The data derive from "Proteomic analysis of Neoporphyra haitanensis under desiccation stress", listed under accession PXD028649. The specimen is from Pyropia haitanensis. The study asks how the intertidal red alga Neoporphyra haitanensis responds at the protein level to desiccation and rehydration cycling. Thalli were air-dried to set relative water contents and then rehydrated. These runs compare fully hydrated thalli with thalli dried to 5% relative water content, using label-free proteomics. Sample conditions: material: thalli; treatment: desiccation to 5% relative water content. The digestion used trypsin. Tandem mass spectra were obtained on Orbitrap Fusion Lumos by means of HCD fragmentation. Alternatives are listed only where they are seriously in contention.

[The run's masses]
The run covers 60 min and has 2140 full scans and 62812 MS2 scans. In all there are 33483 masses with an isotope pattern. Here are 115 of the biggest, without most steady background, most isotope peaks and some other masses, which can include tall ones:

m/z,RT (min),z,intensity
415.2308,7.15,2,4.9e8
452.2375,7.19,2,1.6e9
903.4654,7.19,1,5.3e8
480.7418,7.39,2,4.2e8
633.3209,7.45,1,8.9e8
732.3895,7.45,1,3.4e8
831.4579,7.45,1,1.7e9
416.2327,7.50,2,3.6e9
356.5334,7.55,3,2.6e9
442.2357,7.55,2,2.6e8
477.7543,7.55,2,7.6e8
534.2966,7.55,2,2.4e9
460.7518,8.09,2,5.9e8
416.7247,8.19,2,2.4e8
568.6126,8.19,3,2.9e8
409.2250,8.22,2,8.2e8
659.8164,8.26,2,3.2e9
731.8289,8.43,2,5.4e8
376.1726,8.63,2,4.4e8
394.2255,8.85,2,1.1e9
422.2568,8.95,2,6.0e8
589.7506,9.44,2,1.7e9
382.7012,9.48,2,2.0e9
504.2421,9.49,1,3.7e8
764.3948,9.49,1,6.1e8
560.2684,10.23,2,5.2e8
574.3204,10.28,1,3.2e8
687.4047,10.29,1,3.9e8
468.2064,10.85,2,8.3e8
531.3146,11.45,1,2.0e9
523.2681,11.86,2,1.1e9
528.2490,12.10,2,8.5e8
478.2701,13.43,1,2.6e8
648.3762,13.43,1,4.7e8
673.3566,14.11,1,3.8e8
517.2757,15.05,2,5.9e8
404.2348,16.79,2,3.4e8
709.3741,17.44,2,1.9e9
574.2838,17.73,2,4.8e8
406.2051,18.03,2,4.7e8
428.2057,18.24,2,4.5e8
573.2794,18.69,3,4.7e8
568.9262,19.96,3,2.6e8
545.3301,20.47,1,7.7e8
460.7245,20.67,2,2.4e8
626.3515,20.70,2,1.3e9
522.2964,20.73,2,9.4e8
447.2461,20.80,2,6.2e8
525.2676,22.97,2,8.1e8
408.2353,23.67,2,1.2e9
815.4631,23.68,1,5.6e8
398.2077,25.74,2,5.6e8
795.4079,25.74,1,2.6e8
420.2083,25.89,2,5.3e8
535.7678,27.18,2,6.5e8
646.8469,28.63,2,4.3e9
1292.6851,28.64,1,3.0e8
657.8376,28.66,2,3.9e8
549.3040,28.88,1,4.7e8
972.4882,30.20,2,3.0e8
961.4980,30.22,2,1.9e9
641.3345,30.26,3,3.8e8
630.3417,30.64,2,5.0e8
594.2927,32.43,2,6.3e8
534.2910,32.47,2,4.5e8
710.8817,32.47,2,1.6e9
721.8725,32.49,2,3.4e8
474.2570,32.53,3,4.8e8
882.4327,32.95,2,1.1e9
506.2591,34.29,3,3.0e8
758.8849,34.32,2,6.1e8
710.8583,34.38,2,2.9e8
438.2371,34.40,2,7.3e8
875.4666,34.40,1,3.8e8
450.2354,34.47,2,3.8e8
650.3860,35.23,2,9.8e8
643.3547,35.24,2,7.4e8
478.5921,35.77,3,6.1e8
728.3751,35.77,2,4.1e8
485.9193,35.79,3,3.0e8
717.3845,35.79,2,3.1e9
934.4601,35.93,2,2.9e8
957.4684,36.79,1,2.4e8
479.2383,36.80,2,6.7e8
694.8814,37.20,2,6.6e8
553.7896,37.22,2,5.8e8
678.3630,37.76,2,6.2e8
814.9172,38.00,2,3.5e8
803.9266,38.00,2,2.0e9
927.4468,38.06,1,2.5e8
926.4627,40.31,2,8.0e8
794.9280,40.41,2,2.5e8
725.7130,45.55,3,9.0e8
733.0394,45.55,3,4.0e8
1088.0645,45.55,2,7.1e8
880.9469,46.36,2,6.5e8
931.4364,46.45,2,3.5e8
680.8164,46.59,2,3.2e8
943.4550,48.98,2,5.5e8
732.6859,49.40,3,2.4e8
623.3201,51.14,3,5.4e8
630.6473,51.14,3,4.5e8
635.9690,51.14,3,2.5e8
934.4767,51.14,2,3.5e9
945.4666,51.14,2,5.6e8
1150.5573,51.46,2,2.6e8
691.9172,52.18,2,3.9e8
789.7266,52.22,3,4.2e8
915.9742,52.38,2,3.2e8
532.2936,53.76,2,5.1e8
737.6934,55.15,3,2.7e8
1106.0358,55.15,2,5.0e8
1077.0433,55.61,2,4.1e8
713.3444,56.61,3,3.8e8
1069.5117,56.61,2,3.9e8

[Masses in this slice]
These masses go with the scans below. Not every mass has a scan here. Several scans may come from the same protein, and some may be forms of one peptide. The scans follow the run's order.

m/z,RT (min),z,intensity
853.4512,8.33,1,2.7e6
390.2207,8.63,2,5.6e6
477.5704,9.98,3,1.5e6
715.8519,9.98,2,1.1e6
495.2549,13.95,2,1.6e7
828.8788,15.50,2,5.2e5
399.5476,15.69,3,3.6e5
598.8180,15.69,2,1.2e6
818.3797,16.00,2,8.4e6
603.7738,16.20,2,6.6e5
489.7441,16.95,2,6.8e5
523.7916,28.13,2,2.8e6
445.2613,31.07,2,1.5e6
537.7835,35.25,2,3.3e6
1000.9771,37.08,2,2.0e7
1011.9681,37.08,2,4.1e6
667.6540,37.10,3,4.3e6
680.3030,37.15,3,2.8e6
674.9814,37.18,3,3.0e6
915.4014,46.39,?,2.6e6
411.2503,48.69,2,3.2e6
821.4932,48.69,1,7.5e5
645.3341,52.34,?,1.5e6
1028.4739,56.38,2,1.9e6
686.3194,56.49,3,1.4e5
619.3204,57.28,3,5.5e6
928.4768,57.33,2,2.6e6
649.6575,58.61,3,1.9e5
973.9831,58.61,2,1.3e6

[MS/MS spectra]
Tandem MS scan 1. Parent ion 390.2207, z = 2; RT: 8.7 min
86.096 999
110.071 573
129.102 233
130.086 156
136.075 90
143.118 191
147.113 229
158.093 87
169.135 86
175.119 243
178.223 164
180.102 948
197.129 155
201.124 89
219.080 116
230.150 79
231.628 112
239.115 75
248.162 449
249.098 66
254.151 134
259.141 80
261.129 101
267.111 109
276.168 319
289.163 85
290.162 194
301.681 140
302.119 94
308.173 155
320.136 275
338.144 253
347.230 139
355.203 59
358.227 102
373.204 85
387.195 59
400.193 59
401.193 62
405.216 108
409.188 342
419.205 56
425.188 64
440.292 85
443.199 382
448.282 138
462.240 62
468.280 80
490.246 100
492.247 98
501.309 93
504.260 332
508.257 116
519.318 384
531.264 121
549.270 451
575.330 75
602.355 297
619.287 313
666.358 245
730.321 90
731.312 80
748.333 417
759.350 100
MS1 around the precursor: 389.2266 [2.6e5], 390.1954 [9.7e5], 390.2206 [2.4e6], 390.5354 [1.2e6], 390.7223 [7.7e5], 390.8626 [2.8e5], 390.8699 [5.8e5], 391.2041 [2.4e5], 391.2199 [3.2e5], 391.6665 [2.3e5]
Fragment ions: imm(L/I) at 86.10, y1-H2O at 129.10, y1-NH3 at 130.09, y1 at 147.11, b2-CH4SO at 197.13, y2-H2O at 230.15, y2 at 248.16, b2 at 261.13, y3 at 347.23, y4 at 448.28, y5-H2O at 501.31, y5 at 519.32, y6-CH4SO at 602.36, y6 at 666.36
Top candidate: LM(+15.99)ATVTK - 0.99

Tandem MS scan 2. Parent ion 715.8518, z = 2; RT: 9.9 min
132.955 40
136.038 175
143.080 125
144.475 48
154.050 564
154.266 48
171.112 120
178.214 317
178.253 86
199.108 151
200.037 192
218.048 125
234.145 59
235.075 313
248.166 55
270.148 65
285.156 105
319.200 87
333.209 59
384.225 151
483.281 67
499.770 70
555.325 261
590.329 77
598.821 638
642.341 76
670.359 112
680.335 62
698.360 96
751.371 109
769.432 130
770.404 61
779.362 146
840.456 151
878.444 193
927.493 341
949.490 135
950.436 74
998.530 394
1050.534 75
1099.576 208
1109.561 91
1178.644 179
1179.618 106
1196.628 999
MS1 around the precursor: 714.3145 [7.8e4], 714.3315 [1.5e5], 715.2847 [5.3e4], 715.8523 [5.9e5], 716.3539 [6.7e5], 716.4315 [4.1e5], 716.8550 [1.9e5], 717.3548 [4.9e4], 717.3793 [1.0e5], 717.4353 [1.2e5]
Fragment ions: internal AV at 171.11, internal PT at 199.11, b2 at 235.08, internal PTA at 270.15, y3 at 319.20, y10^2 at 499.77, y5 at 555.33, y12^2 at 598.82, y6 at 670.36, y7 at 769.43, y8 at 840.46, y9 at 927.49, y10 at 998.53, y11 at 1099.58, y12-NH3 at 1179.62, y12 at 1196.63
Top candidate: SM(+15.99)PTASAVDHVATK - 0.99

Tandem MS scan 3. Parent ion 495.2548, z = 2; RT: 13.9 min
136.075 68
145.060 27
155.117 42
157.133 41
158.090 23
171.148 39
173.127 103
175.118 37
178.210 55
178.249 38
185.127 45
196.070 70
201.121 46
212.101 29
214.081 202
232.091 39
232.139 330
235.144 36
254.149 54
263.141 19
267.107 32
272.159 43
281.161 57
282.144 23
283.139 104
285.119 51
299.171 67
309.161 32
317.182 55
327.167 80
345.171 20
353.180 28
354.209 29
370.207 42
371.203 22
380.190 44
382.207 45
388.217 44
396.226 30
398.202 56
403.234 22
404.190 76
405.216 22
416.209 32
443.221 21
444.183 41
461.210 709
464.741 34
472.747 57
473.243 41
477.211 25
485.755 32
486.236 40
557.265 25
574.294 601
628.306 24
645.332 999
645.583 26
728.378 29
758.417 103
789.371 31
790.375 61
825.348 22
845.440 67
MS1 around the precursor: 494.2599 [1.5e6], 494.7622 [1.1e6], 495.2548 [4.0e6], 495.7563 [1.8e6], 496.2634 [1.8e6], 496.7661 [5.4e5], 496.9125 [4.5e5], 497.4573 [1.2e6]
Fragment ions: b2 at 145.06, internal IA-CO at 157.13, y1-NH3 at 158.09, internal SI-CO at 173.13, y1 at 175.12, internal IA at 185.13, internal SI at 201.12, b3-H2O at 214.08, b3 at 232.09, y2 at 232.14, internal SIA-H2O at 254.15, internal SIA at 272.16, internal ALGG at 299.17, a4 at 317.18, b4-H2O at 327.17, b4 at 345.17, y8-NH3^2 at 371.20, a5 at 388.22, b5-H2O at 398.20, y4 at 404.19, b5 at 416.21, y5-NH3 at 444.18, y5 at 461.21, y6-NH3 at 557.27, y6 at 574.29, y7-NH3 at 628.31, y7 at 645.33, y8 at 758.42, y9 at 845.44
Top candidate: GSSIALGGDGR - 0.99

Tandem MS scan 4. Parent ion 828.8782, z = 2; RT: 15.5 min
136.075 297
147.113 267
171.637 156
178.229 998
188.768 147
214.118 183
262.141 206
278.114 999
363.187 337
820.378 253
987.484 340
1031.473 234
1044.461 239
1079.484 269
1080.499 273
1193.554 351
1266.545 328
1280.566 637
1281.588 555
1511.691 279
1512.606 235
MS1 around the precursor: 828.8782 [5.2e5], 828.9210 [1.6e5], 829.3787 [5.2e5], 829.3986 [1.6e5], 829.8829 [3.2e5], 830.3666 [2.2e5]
Fragment ions: imm(Y) at 136.08, y1 at 147.11, internal NV at 214.12, y2 at 262.14, b2 at 278.11, y3 at 363.19, prec-NH3^2 at 820.38, y11 at 1079.48, y12 at 1193.55, y13 at 1280.57
Top candidate: YNVSNGGPAPESVTDK, carrying a sodium ion in place of a proton (+21.982 Da) at an undetermined site - 0.40

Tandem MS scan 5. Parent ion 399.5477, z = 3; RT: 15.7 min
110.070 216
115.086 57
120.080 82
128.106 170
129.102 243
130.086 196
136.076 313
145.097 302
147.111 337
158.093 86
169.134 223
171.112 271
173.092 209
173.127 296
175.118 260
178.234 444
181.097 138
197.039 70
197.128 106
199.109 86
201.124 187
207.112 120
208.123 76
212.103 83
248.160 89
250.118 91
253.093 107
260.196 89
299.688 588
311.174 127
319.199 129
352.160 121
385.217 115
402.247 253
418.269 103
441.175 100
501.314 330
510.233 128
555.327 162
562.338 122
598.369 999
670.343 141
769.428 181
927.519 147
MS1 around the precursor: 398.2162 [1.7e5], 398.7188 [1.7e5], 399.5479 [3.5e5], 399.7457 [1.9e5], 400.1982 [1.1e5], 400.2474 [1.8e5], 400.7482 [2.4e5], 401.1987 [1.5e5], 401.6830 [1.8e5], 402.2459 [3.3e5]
Relative to scan 2, the neutral mass is about 234.07 Da lighter. The peaks in common include that scan's y3, y5 and y7.
Fragment ions: imm(H) at 110.07, y1-H2O at 129.10, y1-NH3 at 130.09, y1 at 147.11, a2 at 171.11, b2-H2O at 181.10, b2 at 199.11, y4-NH3^2 at 201.12, y2 at 248.16, y3 at 319.20, y7^2 at 385.22, y4 at 418.27, y5 at 555.33, y7 at 769.43
Top candidate: PTASAVDHVATK - 0.99

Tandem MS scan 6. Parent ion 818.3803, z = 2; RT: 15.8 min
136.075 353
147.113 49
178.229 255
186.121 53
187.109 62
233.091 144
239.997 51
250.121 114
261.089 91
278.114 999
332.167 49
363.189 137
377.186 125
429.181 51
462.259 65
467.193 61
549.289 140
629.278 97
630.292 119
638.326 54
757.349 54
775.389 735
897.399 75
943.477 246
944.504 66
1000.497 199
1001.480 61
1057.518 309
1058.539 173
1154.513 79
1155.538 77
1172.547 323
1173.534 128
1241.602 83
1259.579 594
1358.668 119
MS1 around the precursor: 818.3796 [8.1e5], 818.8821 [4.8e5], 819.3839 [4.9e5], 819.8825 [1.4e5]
Fragment ions: imm(Y) at 136.08, y1 at 147.11, internal VS at 187.11, a2 at 250.12, b2-NH3 at 261.09, b2 at 278.11, y3 at 363.19, b3 at 377.19, y4 at 462.26, y5 at 549.29, internal PESVTD at 629.28, y13^2 at 630.29, y7 at 775.39, y9 at 943.48, y10 at 1000.50, y11 at 1057.52, y12 at 1172.55, y13 at 1259.58
Top candidate: YNVSN(+0.98)GGPAPESVTDK - 0.99

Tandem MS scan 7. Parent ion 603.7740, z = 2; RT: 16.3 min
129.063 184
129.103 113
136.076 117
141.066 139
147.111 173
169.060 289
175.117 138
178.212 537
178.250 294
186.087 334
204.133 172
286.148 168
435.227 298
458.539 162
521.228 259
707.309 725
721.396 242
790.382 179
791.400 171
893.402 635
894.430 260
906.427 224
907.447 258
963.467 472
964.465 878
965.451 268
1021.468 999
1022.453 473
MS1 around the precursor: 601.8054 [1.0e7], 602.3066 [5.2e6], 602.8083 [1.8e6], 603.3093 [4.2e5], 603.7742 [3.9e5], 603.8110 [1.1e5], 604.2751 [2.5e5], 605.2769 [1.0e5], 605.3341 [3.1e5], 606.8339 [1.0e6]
Fragment ions: y1-H2O at 129.10, y1 at 147.11, b2-NH3 at 169.06, b2 at 186.09, y2 at 204.13, y5 at 521.23, y6 at 707.31, y8 at 893.40, y10 at 1021.47
Top candidate: GQGASVWDSDGK - 0.99

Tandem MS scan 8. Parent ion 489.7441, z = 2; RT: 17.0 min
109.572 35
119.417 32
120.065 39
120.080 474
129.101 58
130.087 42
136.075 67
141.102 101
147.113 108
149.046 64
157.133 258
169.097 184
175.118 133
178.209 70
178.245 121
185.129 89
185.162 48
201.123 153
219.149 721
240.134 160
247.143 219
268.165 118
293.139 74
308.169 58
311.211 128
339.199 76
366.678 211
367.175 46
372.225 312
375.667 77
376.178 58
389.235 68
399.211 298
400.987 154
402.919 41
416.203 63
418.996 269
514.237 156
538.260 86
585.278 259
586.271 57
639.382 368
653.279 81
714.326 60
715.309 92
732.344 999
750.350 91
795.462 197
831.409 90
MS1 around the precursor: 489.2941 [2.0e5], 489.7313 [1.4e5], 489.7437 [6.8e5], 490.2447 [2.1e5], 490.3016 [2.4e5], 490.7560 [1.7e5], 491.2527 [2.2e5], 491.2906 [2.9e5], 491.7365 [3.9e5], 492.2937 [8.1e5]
Fragment ions: imm(F) at 120.08, y1 at 175.12, a2 at 219.15, b2 at 247.14, y5^2 at 293.14, y6^2 at 366.68, y3 at 399.21, y7^2 at 416.20, y4 at 514.24, y5 at 585.28, y6-H2O at 714.33, y6-NH3 at 715.31, y6 at 732.34, y7 at 831.41
Top candidate: FVFADHSR - 0.99

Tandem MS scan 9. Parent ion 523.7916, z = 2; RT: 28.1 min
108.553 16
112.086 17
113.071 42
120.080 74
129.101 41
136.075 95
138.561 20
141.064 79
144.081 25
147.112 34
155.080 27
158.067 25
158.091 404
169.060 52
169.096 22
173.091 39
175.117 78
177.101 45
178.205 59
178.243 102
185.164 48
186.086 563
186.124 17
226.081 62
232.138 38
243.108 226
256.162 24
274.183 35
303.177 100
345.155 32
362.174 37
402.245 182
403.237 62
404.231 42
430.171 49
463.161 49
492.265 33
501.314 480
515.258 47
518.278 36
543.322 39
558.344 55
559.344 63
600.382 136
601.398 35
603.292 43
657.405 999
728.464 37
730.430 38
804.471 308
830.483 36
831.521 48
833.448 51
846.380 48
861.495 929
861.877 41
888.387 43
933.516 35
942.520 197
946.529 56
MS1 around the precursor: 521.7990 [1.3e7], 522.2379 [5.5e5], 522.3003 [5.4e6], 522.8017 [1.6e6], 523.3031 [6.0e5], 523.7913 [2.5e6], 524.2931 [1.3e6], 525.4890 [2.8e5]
Fragment ions: imm(R-NH3) at 112.09, imm(F) at 120.08, a2 at 158.09, b2-NH3 at 169.06, y1 at 175.12, b2 at 186.09, b3-NH3 at 226.08, y2 at 232.14, b3 at 243.11, y3 at 303.18, y4 at 402.25, internal FGVV at 403.24, b5-NH3 at 430.17, y5 at 501.31, y6 at 600.38, y7 at 657.41, y8 at 804.47, y9 at 861.50
Top candidate: NAGFGVVVAGR - 0.99

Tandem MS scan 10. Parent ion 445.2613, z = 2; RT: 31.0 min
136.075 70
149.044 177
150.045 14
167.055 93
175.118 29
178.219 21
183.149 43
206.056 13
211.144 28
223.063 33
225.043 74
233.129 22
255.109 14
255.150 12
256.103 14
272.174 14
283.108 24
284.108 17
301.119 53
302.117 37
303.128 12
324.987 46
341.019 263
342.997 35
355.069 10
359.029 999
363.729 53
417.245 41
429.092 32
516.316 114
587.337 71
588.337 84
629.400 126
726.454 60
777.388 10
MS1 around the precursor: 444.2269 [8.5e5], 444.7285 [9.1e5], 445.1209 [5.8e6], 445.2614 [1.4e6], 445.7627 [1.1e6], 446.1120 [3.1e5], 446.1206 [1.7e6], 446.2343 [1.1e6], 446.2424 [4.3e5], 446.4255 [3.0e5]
Fragment ions: imm(Y) at 136.08, y1 at 175.12, a2 at 233.13, y6^2 at 363.73, y3 at 417.25, y4 at 516.32, y5 at 629.40, y6 at 726.45
Top candidate: YPLVLER - 0.99

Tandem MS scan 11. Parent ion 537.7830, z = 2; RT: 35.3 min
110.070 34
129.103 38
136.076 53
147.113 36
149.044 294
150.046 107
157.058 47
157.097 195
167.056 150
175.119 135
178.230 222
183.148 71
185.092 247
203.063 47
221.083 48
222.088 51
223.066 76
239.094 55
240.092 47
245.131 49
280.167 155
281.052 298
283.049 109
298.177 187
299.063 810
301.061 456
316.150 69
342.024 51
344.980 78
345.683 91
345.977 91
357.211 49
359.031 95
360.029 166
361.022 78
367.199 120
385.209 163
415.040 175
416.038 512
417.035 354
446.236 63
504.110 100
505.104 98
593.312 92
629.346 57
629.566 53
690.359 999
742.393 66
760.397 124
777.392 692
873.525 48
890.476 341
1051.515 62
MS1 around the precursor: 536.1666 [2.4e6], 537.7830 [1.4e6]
Fragment ions: a2 at 157.10, y1 at 175.12, b2 at 185.09, b3-H2O at 280.17, b3 at 298.18, y6^2 at 345.68, b4-H2O at 367.20, b4 at 385.21, y4 at 446.24, y5 at 593.31, y6 at 690.36, y7 at 777.39, y8 at 890.48
Top candidate: SPLSPFVGDR - 0.99

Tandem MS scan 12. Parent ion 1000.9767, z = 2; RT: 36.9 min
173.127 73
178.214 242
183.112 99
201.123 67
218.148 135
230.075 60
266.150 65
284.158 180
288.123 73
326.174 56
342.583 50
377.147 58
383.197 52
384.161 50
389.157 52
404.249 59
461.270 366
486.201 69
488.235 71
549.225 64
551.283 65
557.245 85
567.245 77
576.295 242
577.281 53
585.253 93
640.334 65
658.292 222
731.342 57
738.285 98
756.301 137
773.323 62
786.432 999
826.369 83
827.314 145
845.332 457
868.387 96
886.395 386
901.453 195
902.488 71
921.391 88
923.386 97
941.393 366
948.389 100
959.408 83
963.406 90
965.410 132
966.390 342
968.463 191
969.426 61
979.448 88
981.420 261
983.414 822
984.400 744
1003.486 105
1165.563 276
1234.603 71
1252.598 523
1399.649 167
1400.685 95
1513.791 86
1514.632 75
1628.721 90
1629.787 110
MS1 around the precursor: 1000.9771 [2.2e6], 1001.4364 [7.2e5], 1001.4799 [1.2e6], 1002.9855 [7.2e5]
Fragment ions: a2 at 173.13, b2-H2O at 183.11, b2 at 201.12, y2 at 218.15, b3-H2O at 284.16, y4 at 404.25, y5 at 461.27, b5 at 488.24, y6 at 576.30, b6-NH3 at 585.25, b7-H2O at 731.34, y8 at 786.43, y9 at 901.45, b9-H2O at 981.42, y11 at 1165.56, y12-H2O at 1234.60, y12 at 1252.60, y13 at 1399.65, y15 at 1628.72
Top candidate: VTTADNFSYTDPIDGSVAK - 0.99

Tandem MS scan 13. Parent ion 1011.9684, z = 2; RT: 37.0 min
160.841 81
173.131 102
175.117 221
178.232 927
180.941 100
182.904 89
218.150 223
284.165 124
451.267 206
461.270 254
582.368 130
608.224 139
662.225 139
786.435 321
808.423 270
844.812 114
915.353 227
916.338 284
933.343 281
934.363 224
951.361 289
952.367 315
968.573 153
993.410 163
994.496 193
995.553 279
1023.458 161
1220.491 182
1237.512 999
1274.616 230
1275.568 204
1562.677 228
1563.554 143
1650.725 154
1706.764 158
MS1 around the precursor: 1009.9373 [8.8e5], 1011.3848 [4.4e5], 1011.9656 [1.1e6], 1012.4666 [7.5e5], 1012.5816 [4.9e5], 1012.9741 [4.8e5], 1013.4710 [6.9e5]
Fragment ions: a2 at 173.13, y2 at 218.15, y5 at 461.27, y8 at 786.44, b14 at 1562.68, y15 at 1650.73
Top candidate: VTTADNFSYTDPIDGSVAK and a sodium ion in place of a proton (+21.982 Da), position not fixed by the fragments - 0.40

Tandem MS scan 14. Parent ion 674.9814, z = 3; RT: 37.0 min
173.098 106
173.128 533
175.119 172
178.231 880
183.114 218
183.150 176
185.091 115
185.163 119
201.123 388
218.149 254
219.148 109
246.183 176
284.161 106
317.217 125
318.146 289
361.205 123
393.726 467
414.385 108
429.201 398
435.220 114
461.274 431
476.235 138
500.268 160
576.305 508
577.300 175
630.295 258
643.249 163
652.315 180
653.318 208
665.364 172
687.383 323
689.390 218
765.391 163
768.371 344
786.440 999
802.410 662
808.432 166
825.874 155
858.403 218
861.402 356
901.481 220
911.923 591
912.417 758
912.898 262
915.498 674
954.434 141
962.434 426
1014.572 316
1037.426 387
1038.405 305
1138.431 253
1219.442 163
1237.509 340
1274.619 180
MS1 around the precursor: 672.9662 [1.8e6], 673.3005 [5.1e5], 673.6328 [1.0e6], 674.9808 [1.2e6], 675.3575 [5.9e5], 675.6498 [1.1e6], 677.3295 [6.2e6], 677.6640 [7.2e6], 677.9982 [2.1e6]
Compared with scan 12, the neutral mass is about 21.98 Da heavier. Shared peaks include that scan's b2, y2, y5, y6 and y8.
Fragment ions: a2 at 173.13, b2-H2O at 183.11, b2 at 201.12, y2 at 218.15, b3-H2O at 284.16, y3 at 317.22, y8^2 at 393.73, y5 at 461.27, y6 at 576.31, y7 at 689.39, y8 at 786.44, y15^2 at 825.87, y16^2 at 861.40, y9 at 901.48, y17^2 at 911.92, y17^2 M+1 at 912.42, y18^2 at 962.43, b11 at 1237.51
Top candidate: VTTADNFSYTDPIDGSVAK and a sodium ion in place of a proton (+21.982 Da), position not fixed by the fragments - 0.90

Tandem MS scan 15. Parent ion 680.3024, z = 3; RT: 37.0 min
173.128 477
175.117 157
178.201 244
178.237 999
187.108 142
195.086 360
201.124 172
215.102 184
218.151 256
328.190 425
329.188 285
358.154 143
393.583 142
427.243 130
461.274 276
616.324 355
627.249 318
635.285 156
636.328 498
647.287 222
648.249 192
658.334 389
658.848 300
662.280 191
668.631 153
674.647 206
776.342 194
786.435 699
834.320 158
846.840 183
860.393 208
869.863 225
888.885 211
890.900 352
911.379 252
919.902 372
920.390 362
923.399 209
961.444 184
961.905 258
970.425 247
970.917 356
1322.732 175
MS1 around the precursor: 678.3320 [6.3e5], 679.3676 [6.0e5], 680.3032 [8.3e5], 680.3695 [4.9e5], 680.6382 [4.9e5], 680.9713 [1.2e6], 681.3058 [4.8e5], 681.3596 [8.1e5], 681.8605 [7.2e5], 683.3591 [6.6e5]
Fragment ions: a2 at 173.13, b2 at 201.12, y2 at 218.15, y5 at 461.27, y18^3 at 647.29, y14^2 at 776.34, y8 at 786.44, y17-NH3^2 at 911.38, y17^2 at 919.90, y18-NH3^2 at 961.91, y18^2 at 970.43
Top candidate: VTTADNFSYTDPIDGSVAK + a calcium ion in place of two protons (+37.947 Da) (site open) - 0.40

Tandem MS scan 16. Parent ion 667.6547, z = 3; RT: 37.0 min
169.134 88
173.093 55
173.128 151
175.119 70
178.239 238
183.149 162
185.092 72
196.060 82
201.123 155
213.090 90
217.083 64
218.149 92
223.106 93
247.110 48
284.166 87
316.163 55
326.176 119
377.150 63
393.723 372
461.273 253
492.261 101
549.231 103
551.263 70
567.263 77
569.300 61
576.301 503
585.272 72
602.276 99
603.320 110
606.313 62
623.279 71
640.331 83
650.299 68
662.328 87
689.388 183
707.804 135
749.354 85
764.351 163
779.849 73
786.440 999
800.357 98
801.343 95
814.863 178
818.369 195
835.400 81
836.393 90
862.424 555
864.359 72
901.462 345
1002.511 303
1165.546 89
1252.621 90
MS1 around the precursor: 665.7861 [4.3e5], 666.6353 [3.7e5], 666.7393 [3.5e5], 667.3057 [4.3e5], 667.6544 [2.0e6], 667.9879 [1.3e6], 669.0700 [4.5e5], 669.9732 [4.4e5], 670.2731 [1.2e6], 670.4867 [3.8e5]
Same neutral mass as scan 12, at another charge and at about the same time. Recurring here: that scan's b2, y2, y5, y6, y8, y9 and y12.
Fragment ions: internal TA at 173.09, a2 at 173.13, internal DP-CO at 185.09, b2 at 201.12, internal DP at 213.09, internal TD at 217.08, y2 at 218.15, internal DNF at 377.15, y8^2 at 393.72, y5 at 461.27, y16^3 at 567.26, y6 at 576.30, b6 at 602.28, y7 at 689.39, b7 at 749.35, y8 at 786.44, y15^2 at 814.86, b8-H2O at 818.37, b8 at 836.39, y9 at 901.46, y10 at 1002.51, y12 at 1252.62
Top candidate: VTTADNFSYTDPIDGSVAK - 0.99

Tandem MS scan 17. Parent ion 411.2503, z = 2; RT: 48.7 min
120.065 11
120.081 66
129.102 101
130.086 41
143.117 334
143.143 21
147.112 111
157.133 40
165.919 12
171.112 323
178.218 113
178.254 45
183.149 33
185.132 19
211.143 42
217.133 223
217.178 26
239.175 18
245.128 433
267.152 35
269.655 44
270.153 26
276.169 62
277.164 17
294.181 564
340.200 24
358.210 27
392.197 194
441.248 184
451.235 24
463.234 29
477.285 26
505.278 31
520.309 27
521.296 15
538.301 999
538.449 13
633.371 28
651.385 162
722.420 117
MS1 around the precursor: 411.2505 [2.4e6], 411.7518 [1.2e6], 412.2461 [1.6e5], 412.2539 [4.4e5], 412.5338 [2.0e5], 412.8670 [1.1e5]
Fragment ions: imm(F) at 120.08, y1-H2O at 129.10, y1-NH3 at 130.09, a2 at 143.12, y1 at 147.11, b2 at 171.11, internal IP-CO at 183.15, internal IP at 211.14, internal PF-CO at 217.13, internal PF at 245.13, y4^2 at 269.66, y2-H2O at 276.17, y2 at 294.18, internal IPF at 358.21, internal PFF at 392.20, y3 at 441.25, internal IPFF at 505.28, y4 at 538.30, y5 at 651.39, y6 at 722.42
Top candidate: VAIPFFK - 0.99

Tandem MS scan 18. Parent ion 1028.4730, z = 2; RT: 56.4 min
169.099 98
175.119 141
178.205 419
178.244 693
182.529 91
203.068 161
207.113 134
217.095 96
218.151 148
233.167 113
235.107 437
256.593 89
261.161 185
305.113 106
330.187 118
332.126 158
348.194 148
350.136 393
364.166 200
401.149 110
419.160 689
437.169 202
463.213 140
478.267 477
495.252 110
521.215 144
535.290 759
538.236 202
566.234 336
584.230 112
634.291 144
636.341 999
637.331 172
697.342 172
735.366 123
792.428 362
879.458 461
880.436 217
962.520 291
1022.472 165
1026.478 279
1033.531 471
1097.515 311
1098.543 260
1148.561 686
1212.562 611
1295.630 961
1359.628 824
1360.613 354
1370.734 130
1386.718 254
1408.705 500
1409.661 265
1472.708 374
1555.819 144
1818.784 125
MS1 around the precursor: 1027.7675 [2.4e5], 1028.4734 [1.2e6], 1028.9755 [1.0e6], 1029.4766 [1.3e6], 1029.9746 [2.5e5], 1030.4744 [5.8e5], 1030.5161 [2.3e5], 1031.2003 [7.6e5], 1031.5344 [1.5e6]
Fragment ions: b2 at 203.07, internal FS-CO at 207.11, y2 at 218.15, internal FL-CO at 233.17, internal FS at 235.11, internal FL at 261.16, b3-H2O at 332.13, internal SFL at 348.19, b3 at 350.14, b4-H2O at 419.16, b4 at 437.17, y4 at 478.27, y5 at 535.29, b5-H2O at 566.23, b5 at 584.23, y6 at 636.34, y8 at 792.43, y9 at 879.46, y10 at 1026.48, y11-CH4SO at 1033.53, y11 at 1097.52, y12-CH4SO at 1148.56, y12 at 1212.56, y13-CH4SO at 1295.63, y13 at 1359.63, y14 at 1472.71
Top candidate: SDFSFLFDAM(+15.99)SGVTGPYAK - 0.99

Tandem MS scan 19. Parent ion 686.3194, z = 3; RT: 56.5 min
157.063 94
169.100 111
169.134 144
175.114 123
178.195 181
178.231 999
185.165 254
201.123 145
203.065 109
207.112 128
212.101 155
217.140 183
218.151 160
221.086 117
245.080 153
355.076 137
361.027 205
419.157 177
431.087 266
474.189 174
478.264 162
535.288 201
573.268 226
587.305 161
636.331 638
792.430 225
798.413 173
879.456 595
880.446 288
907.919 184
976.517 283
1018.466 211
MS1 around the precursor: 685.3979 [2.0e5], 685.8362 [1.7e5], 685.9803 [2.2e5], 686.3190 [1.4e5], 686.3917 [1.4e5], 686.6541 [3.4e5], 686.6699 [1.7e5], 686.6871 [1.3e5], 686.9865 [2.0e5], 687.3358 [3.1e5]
Fragment ions: y2-NH3 at 201.12, b2 at 203.07, y2 at 218.15, b4-H2O at 419.16, y4 at 478.26, y5 at 535.29, y6 at 636.33, y8 at 792.43, y9 at 879.46
Top candidate: SDFSFLFDAM(+15.99)SGVTGPYAK picked at isotope +1 - 0.90

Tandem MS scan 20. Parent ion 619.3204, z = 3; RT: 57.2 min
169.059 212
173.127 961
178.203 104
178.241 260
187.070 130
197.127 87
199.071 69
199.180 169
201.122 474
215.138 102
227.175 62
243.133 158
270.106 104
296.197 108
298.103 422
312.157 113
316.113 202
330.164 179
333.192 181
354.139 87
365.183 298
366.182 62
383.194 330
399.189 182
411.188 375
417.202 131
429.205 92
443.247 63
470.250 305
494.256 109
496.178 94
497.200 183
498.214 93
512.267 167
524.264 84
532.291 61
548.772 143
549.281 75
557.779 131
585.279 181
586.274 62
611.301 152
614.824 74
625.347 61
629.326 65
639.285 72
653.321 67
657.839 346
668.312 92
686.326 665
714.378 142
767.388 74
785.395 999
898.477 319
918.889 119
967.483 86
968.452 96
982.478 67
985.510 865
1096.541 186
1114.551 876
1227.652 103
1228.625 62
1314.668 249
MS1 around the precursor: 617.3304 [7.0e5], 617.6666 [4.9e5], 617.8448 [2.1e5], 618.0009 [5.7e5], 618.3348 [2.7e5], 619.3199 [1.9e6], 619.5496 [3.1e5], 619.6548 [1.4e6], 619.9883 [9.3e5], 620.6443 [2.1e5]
Fragment ions: -
Top candidate: no peptide assigned

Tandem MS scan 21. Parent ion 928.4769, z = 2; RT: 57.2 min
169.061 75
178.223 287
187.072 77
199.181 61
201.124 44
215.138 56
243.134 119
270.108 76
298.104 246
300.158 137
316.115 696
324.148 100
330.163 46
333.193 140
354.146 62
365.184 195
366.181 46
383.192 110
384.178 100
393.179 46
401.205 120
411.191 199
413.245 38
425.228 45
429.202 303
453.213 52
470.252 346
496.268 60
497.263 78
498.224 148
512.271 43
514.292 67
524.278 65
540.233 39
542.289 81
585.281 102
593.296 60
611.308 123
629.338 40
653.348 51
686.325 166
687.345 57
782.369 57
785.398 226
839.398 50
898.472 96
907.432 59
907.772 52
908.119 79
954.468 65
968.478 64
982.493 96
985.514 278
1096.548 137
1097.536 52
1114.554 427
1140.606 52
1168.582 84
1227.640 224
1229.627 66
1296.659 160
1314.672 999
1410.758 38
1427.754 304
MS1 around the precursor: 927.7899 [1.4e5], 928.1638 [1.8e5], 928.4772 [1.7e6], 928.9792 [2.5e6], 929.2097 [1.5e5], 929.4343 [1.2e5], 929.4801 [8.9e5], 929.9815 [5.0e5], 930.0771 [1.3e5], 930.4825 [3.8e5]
Fragment ions: -
Top candidate: unassigned

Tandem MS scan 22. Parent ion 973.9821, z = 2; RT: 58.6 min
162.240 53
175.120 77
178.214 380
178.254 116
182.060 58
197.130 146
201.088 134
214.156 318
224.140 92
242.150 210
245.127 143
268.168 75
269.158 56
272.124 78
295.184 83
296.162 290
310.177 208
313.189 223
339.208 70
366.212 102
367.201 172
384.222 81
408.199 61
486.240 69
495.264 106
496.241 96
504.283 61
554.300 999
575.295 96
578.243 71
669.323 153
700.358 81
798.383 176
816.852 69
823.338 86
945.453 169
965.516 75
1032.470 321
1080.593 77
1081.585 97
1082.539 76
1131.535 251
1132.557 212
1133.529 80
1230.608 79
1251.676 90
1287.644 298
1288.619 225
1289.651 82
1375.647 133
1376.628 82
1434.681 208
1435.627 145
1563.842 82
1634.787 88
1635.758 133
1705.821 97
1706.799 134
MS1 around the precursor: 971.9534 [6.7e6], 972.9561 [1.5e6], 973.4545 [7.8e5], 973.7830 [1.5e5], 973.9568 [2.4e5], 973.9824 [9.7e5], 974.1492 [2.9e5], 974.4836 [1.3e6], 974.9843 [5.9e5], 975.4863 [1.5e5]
Fragment ions: internal AE at 201.09, a2 at 214.16, b2-H2O at 224.14, b2 at 242.15, internal PF at 245.13, internal AAE at 272.12, b3-NH3 at 296.16, y2 at 310.18, b3 at 313.19, b4-H2O at 366.21, b4-NH3 at 367.20, b4 at 384.22, b5-H2O at 495.26, b5-NH3 at 496.24, y4 at 554.30, y5 at 669.32, y7 at 945.45, y8 at 1032.47, y9 at 1131.54, b11-NH3 at 1132.56, y10 at 1230.61, y11 at 1287.64, b13-H2O at 1375.65, b13-NH3 at 1376.63, y12 at 1434.68, y14 at 1634.79, y15 at 1705.82
Top candidate: QLAAEFGVVSFEDPFYK - 0.99

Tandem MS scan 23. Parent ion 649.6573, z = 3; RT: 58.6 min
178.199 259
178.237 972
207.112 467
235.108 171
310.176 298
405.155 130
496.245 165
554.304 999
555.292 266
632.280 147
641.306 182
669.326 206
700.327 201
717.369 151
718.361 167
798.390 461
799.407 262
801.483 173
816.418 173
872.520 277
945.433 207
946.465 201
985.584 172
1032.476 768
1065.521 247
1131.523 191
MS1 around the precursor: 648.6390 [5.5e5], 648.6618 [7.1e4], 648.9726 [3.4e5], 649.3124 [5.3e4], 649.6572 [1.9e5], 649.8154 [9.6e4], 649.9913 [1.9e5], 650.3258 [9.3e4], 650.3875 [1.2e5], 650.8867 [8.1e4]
The same neutral mass as scan 22, at another charge and at about the same time. Recurring here: scan 22's y2, y4, y5, y7, y8 and y9.
Fragment ions: internal SF-CO at 207.11, internal SF at 235.11, y2 at 310.18, b5-NH3 at 496.25, y4 at 554.30, y5 at 669.33, b7-NH3 at 700.33, b7 at 717.37, b8-NH3 at 799.41, b8 at 816.42, y7 at 945.43, y8 at 1032.48, y9 at 1131.52
Top candidate: QLAAEFGVVSFEDPFYK - 0.90

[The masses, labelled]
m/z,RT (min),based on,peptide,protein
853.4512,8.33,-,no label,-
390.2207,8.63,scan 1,LM(+15.99)ATVTK,Uncharacterized protein (A0ACC3CJL4)
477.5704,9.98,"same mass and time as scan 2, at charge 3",SM(+15.99)PTASAVDHVATK,Uncharacterized protein (A0ACC3CJL4)
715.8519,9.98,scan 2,SM(+15.99)PTASAVDHVATK,Uncharacterized protein (A0ACC3CJL4)
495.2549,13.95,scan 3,GSSIALGGDGR,Uncharacterized protein (A0ACC3CJL4)
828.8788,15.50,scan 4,"YNVSNGGPAPESVTDK and a sodium ion in place of a proton (+21.982 Da), position not fixed by the fragments (only a guess)","Uncharacterized protein (A0ACC3CJL4), if the peptide is right"
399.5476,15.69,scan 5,PTASAVDHVATK,Uncharacterized protein (A0ACC3CJL4)
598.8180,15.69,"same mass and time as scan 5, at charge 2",PTASAVDHVATK,Uncharacterized protein (A0ACC3CJL4)
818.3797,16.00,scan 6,YNVSN(+0.98)GGPAPESVTDK,Uncharacterized protein (A0ACC3CJL4)
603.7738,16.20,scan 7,GQGASVWDSDGK,Uncharacterized protein (A0ACC3C6Z7)
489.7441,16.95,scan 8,FVFADHSR,Uncharacterized protein (A0ACC3CJL4)
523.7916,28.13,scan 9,NAGFGVVVAGR,Uncharacterized protein (A0ACC3BN95)
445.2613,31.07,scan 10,YPLVLER,Uncharacterized protein (A0ACC3C6Z7)
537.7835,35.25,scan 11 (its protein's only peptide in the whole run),SPLSPFVGDR,Uncharacterized protein (A0ACC3C7N1) (rests on one peptide)
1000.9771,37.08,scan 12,VTTADNFSYTDPIDGSVAK,Uncharacterized protein (A0ACC3CJL4)
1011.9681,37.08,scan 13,"VTTADNFSYTDPIDGSVAK, carrying a sodium ion in place of a proton (+21.982 Da) at an undetermined site (only a guess)","Uncharacterized protein (A0ACC3CJL4), if the peptide is right"
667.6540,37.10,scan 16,VTTADNFSYTDPIDGSVAK,Uncharacterized protein (A0ACC3CJL4)
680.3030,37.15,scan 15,VTTADNFSYTDPIDGSVAK + a calcium ion in place of two protons (+37.947 Da) (site open) (only a guess),"Uncharacterized protein (A0ACC3CJL4), if the peptide is right"
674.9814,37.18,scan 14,VTTADNFSYTDPIDGSVAK + a sodium ion in place of a proton (+21.982 Da) (site open),Uncharacterized protein (A0ACC3CJL4)
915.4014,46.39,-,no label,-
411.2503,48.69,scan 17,VAIPFFK,Uncharacterized protein (A0ACC3CJL4)
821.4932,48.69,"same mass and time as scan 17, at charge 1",VAIPFFK,Uncharacterized protein (A0ACC3CJL4)
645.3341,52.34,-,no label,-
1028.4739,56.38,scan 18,SDFSFLFDAM(+15.99)SGVTGPYAK,Uncharacterized protein (A0ACC3CJL4)
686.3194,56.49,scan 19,SDFSFLFDAM(+15.99)SGVTGPYAK picked at isotope +1,Uncharacterized protein (A0ACC3CJL4)
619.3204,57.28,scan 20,no label,-
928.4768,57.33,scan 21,no label,-
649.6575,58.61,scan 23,QLAAEFGVVSFEDPFYK,Uncharacterized protein (A0ACC3BN95)
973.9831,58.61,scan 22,QLAAEFGVVSFEDPFYK,Uncharacterized protein (A0ACC3BN95)

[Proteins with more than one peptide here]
- Scans 1, 2, 3, 5, 6, 8, 12, 14, 16, 17, 18 and 19: 9 peptides of Uncharacterized protein (I4F81_012622, A0ACC3CJL4, Pyropia yezoensis). These scans cover residues 54-64, 131-146, 226-244, 332-338, 347-360, 462-468, 492-510 and 516-523 of its 586 residues. Scans 4, 13 and 15 may belong here too.
- Scans 7 and 10: 2 peptides of Uncharacterized protein (I4F81_008259, A0ACC3C6Z7, Pyropia yezoensis). These scans cover residues 91-109 of its 433 residues.
- Scans 9, 22 and 23: 2 peptides of Uncharacterized protein (I4F81_001971, A0ACC3BN95, Pyropia yezoensis). These scans cover residues 294-310 and 376-386 of its 459 residues.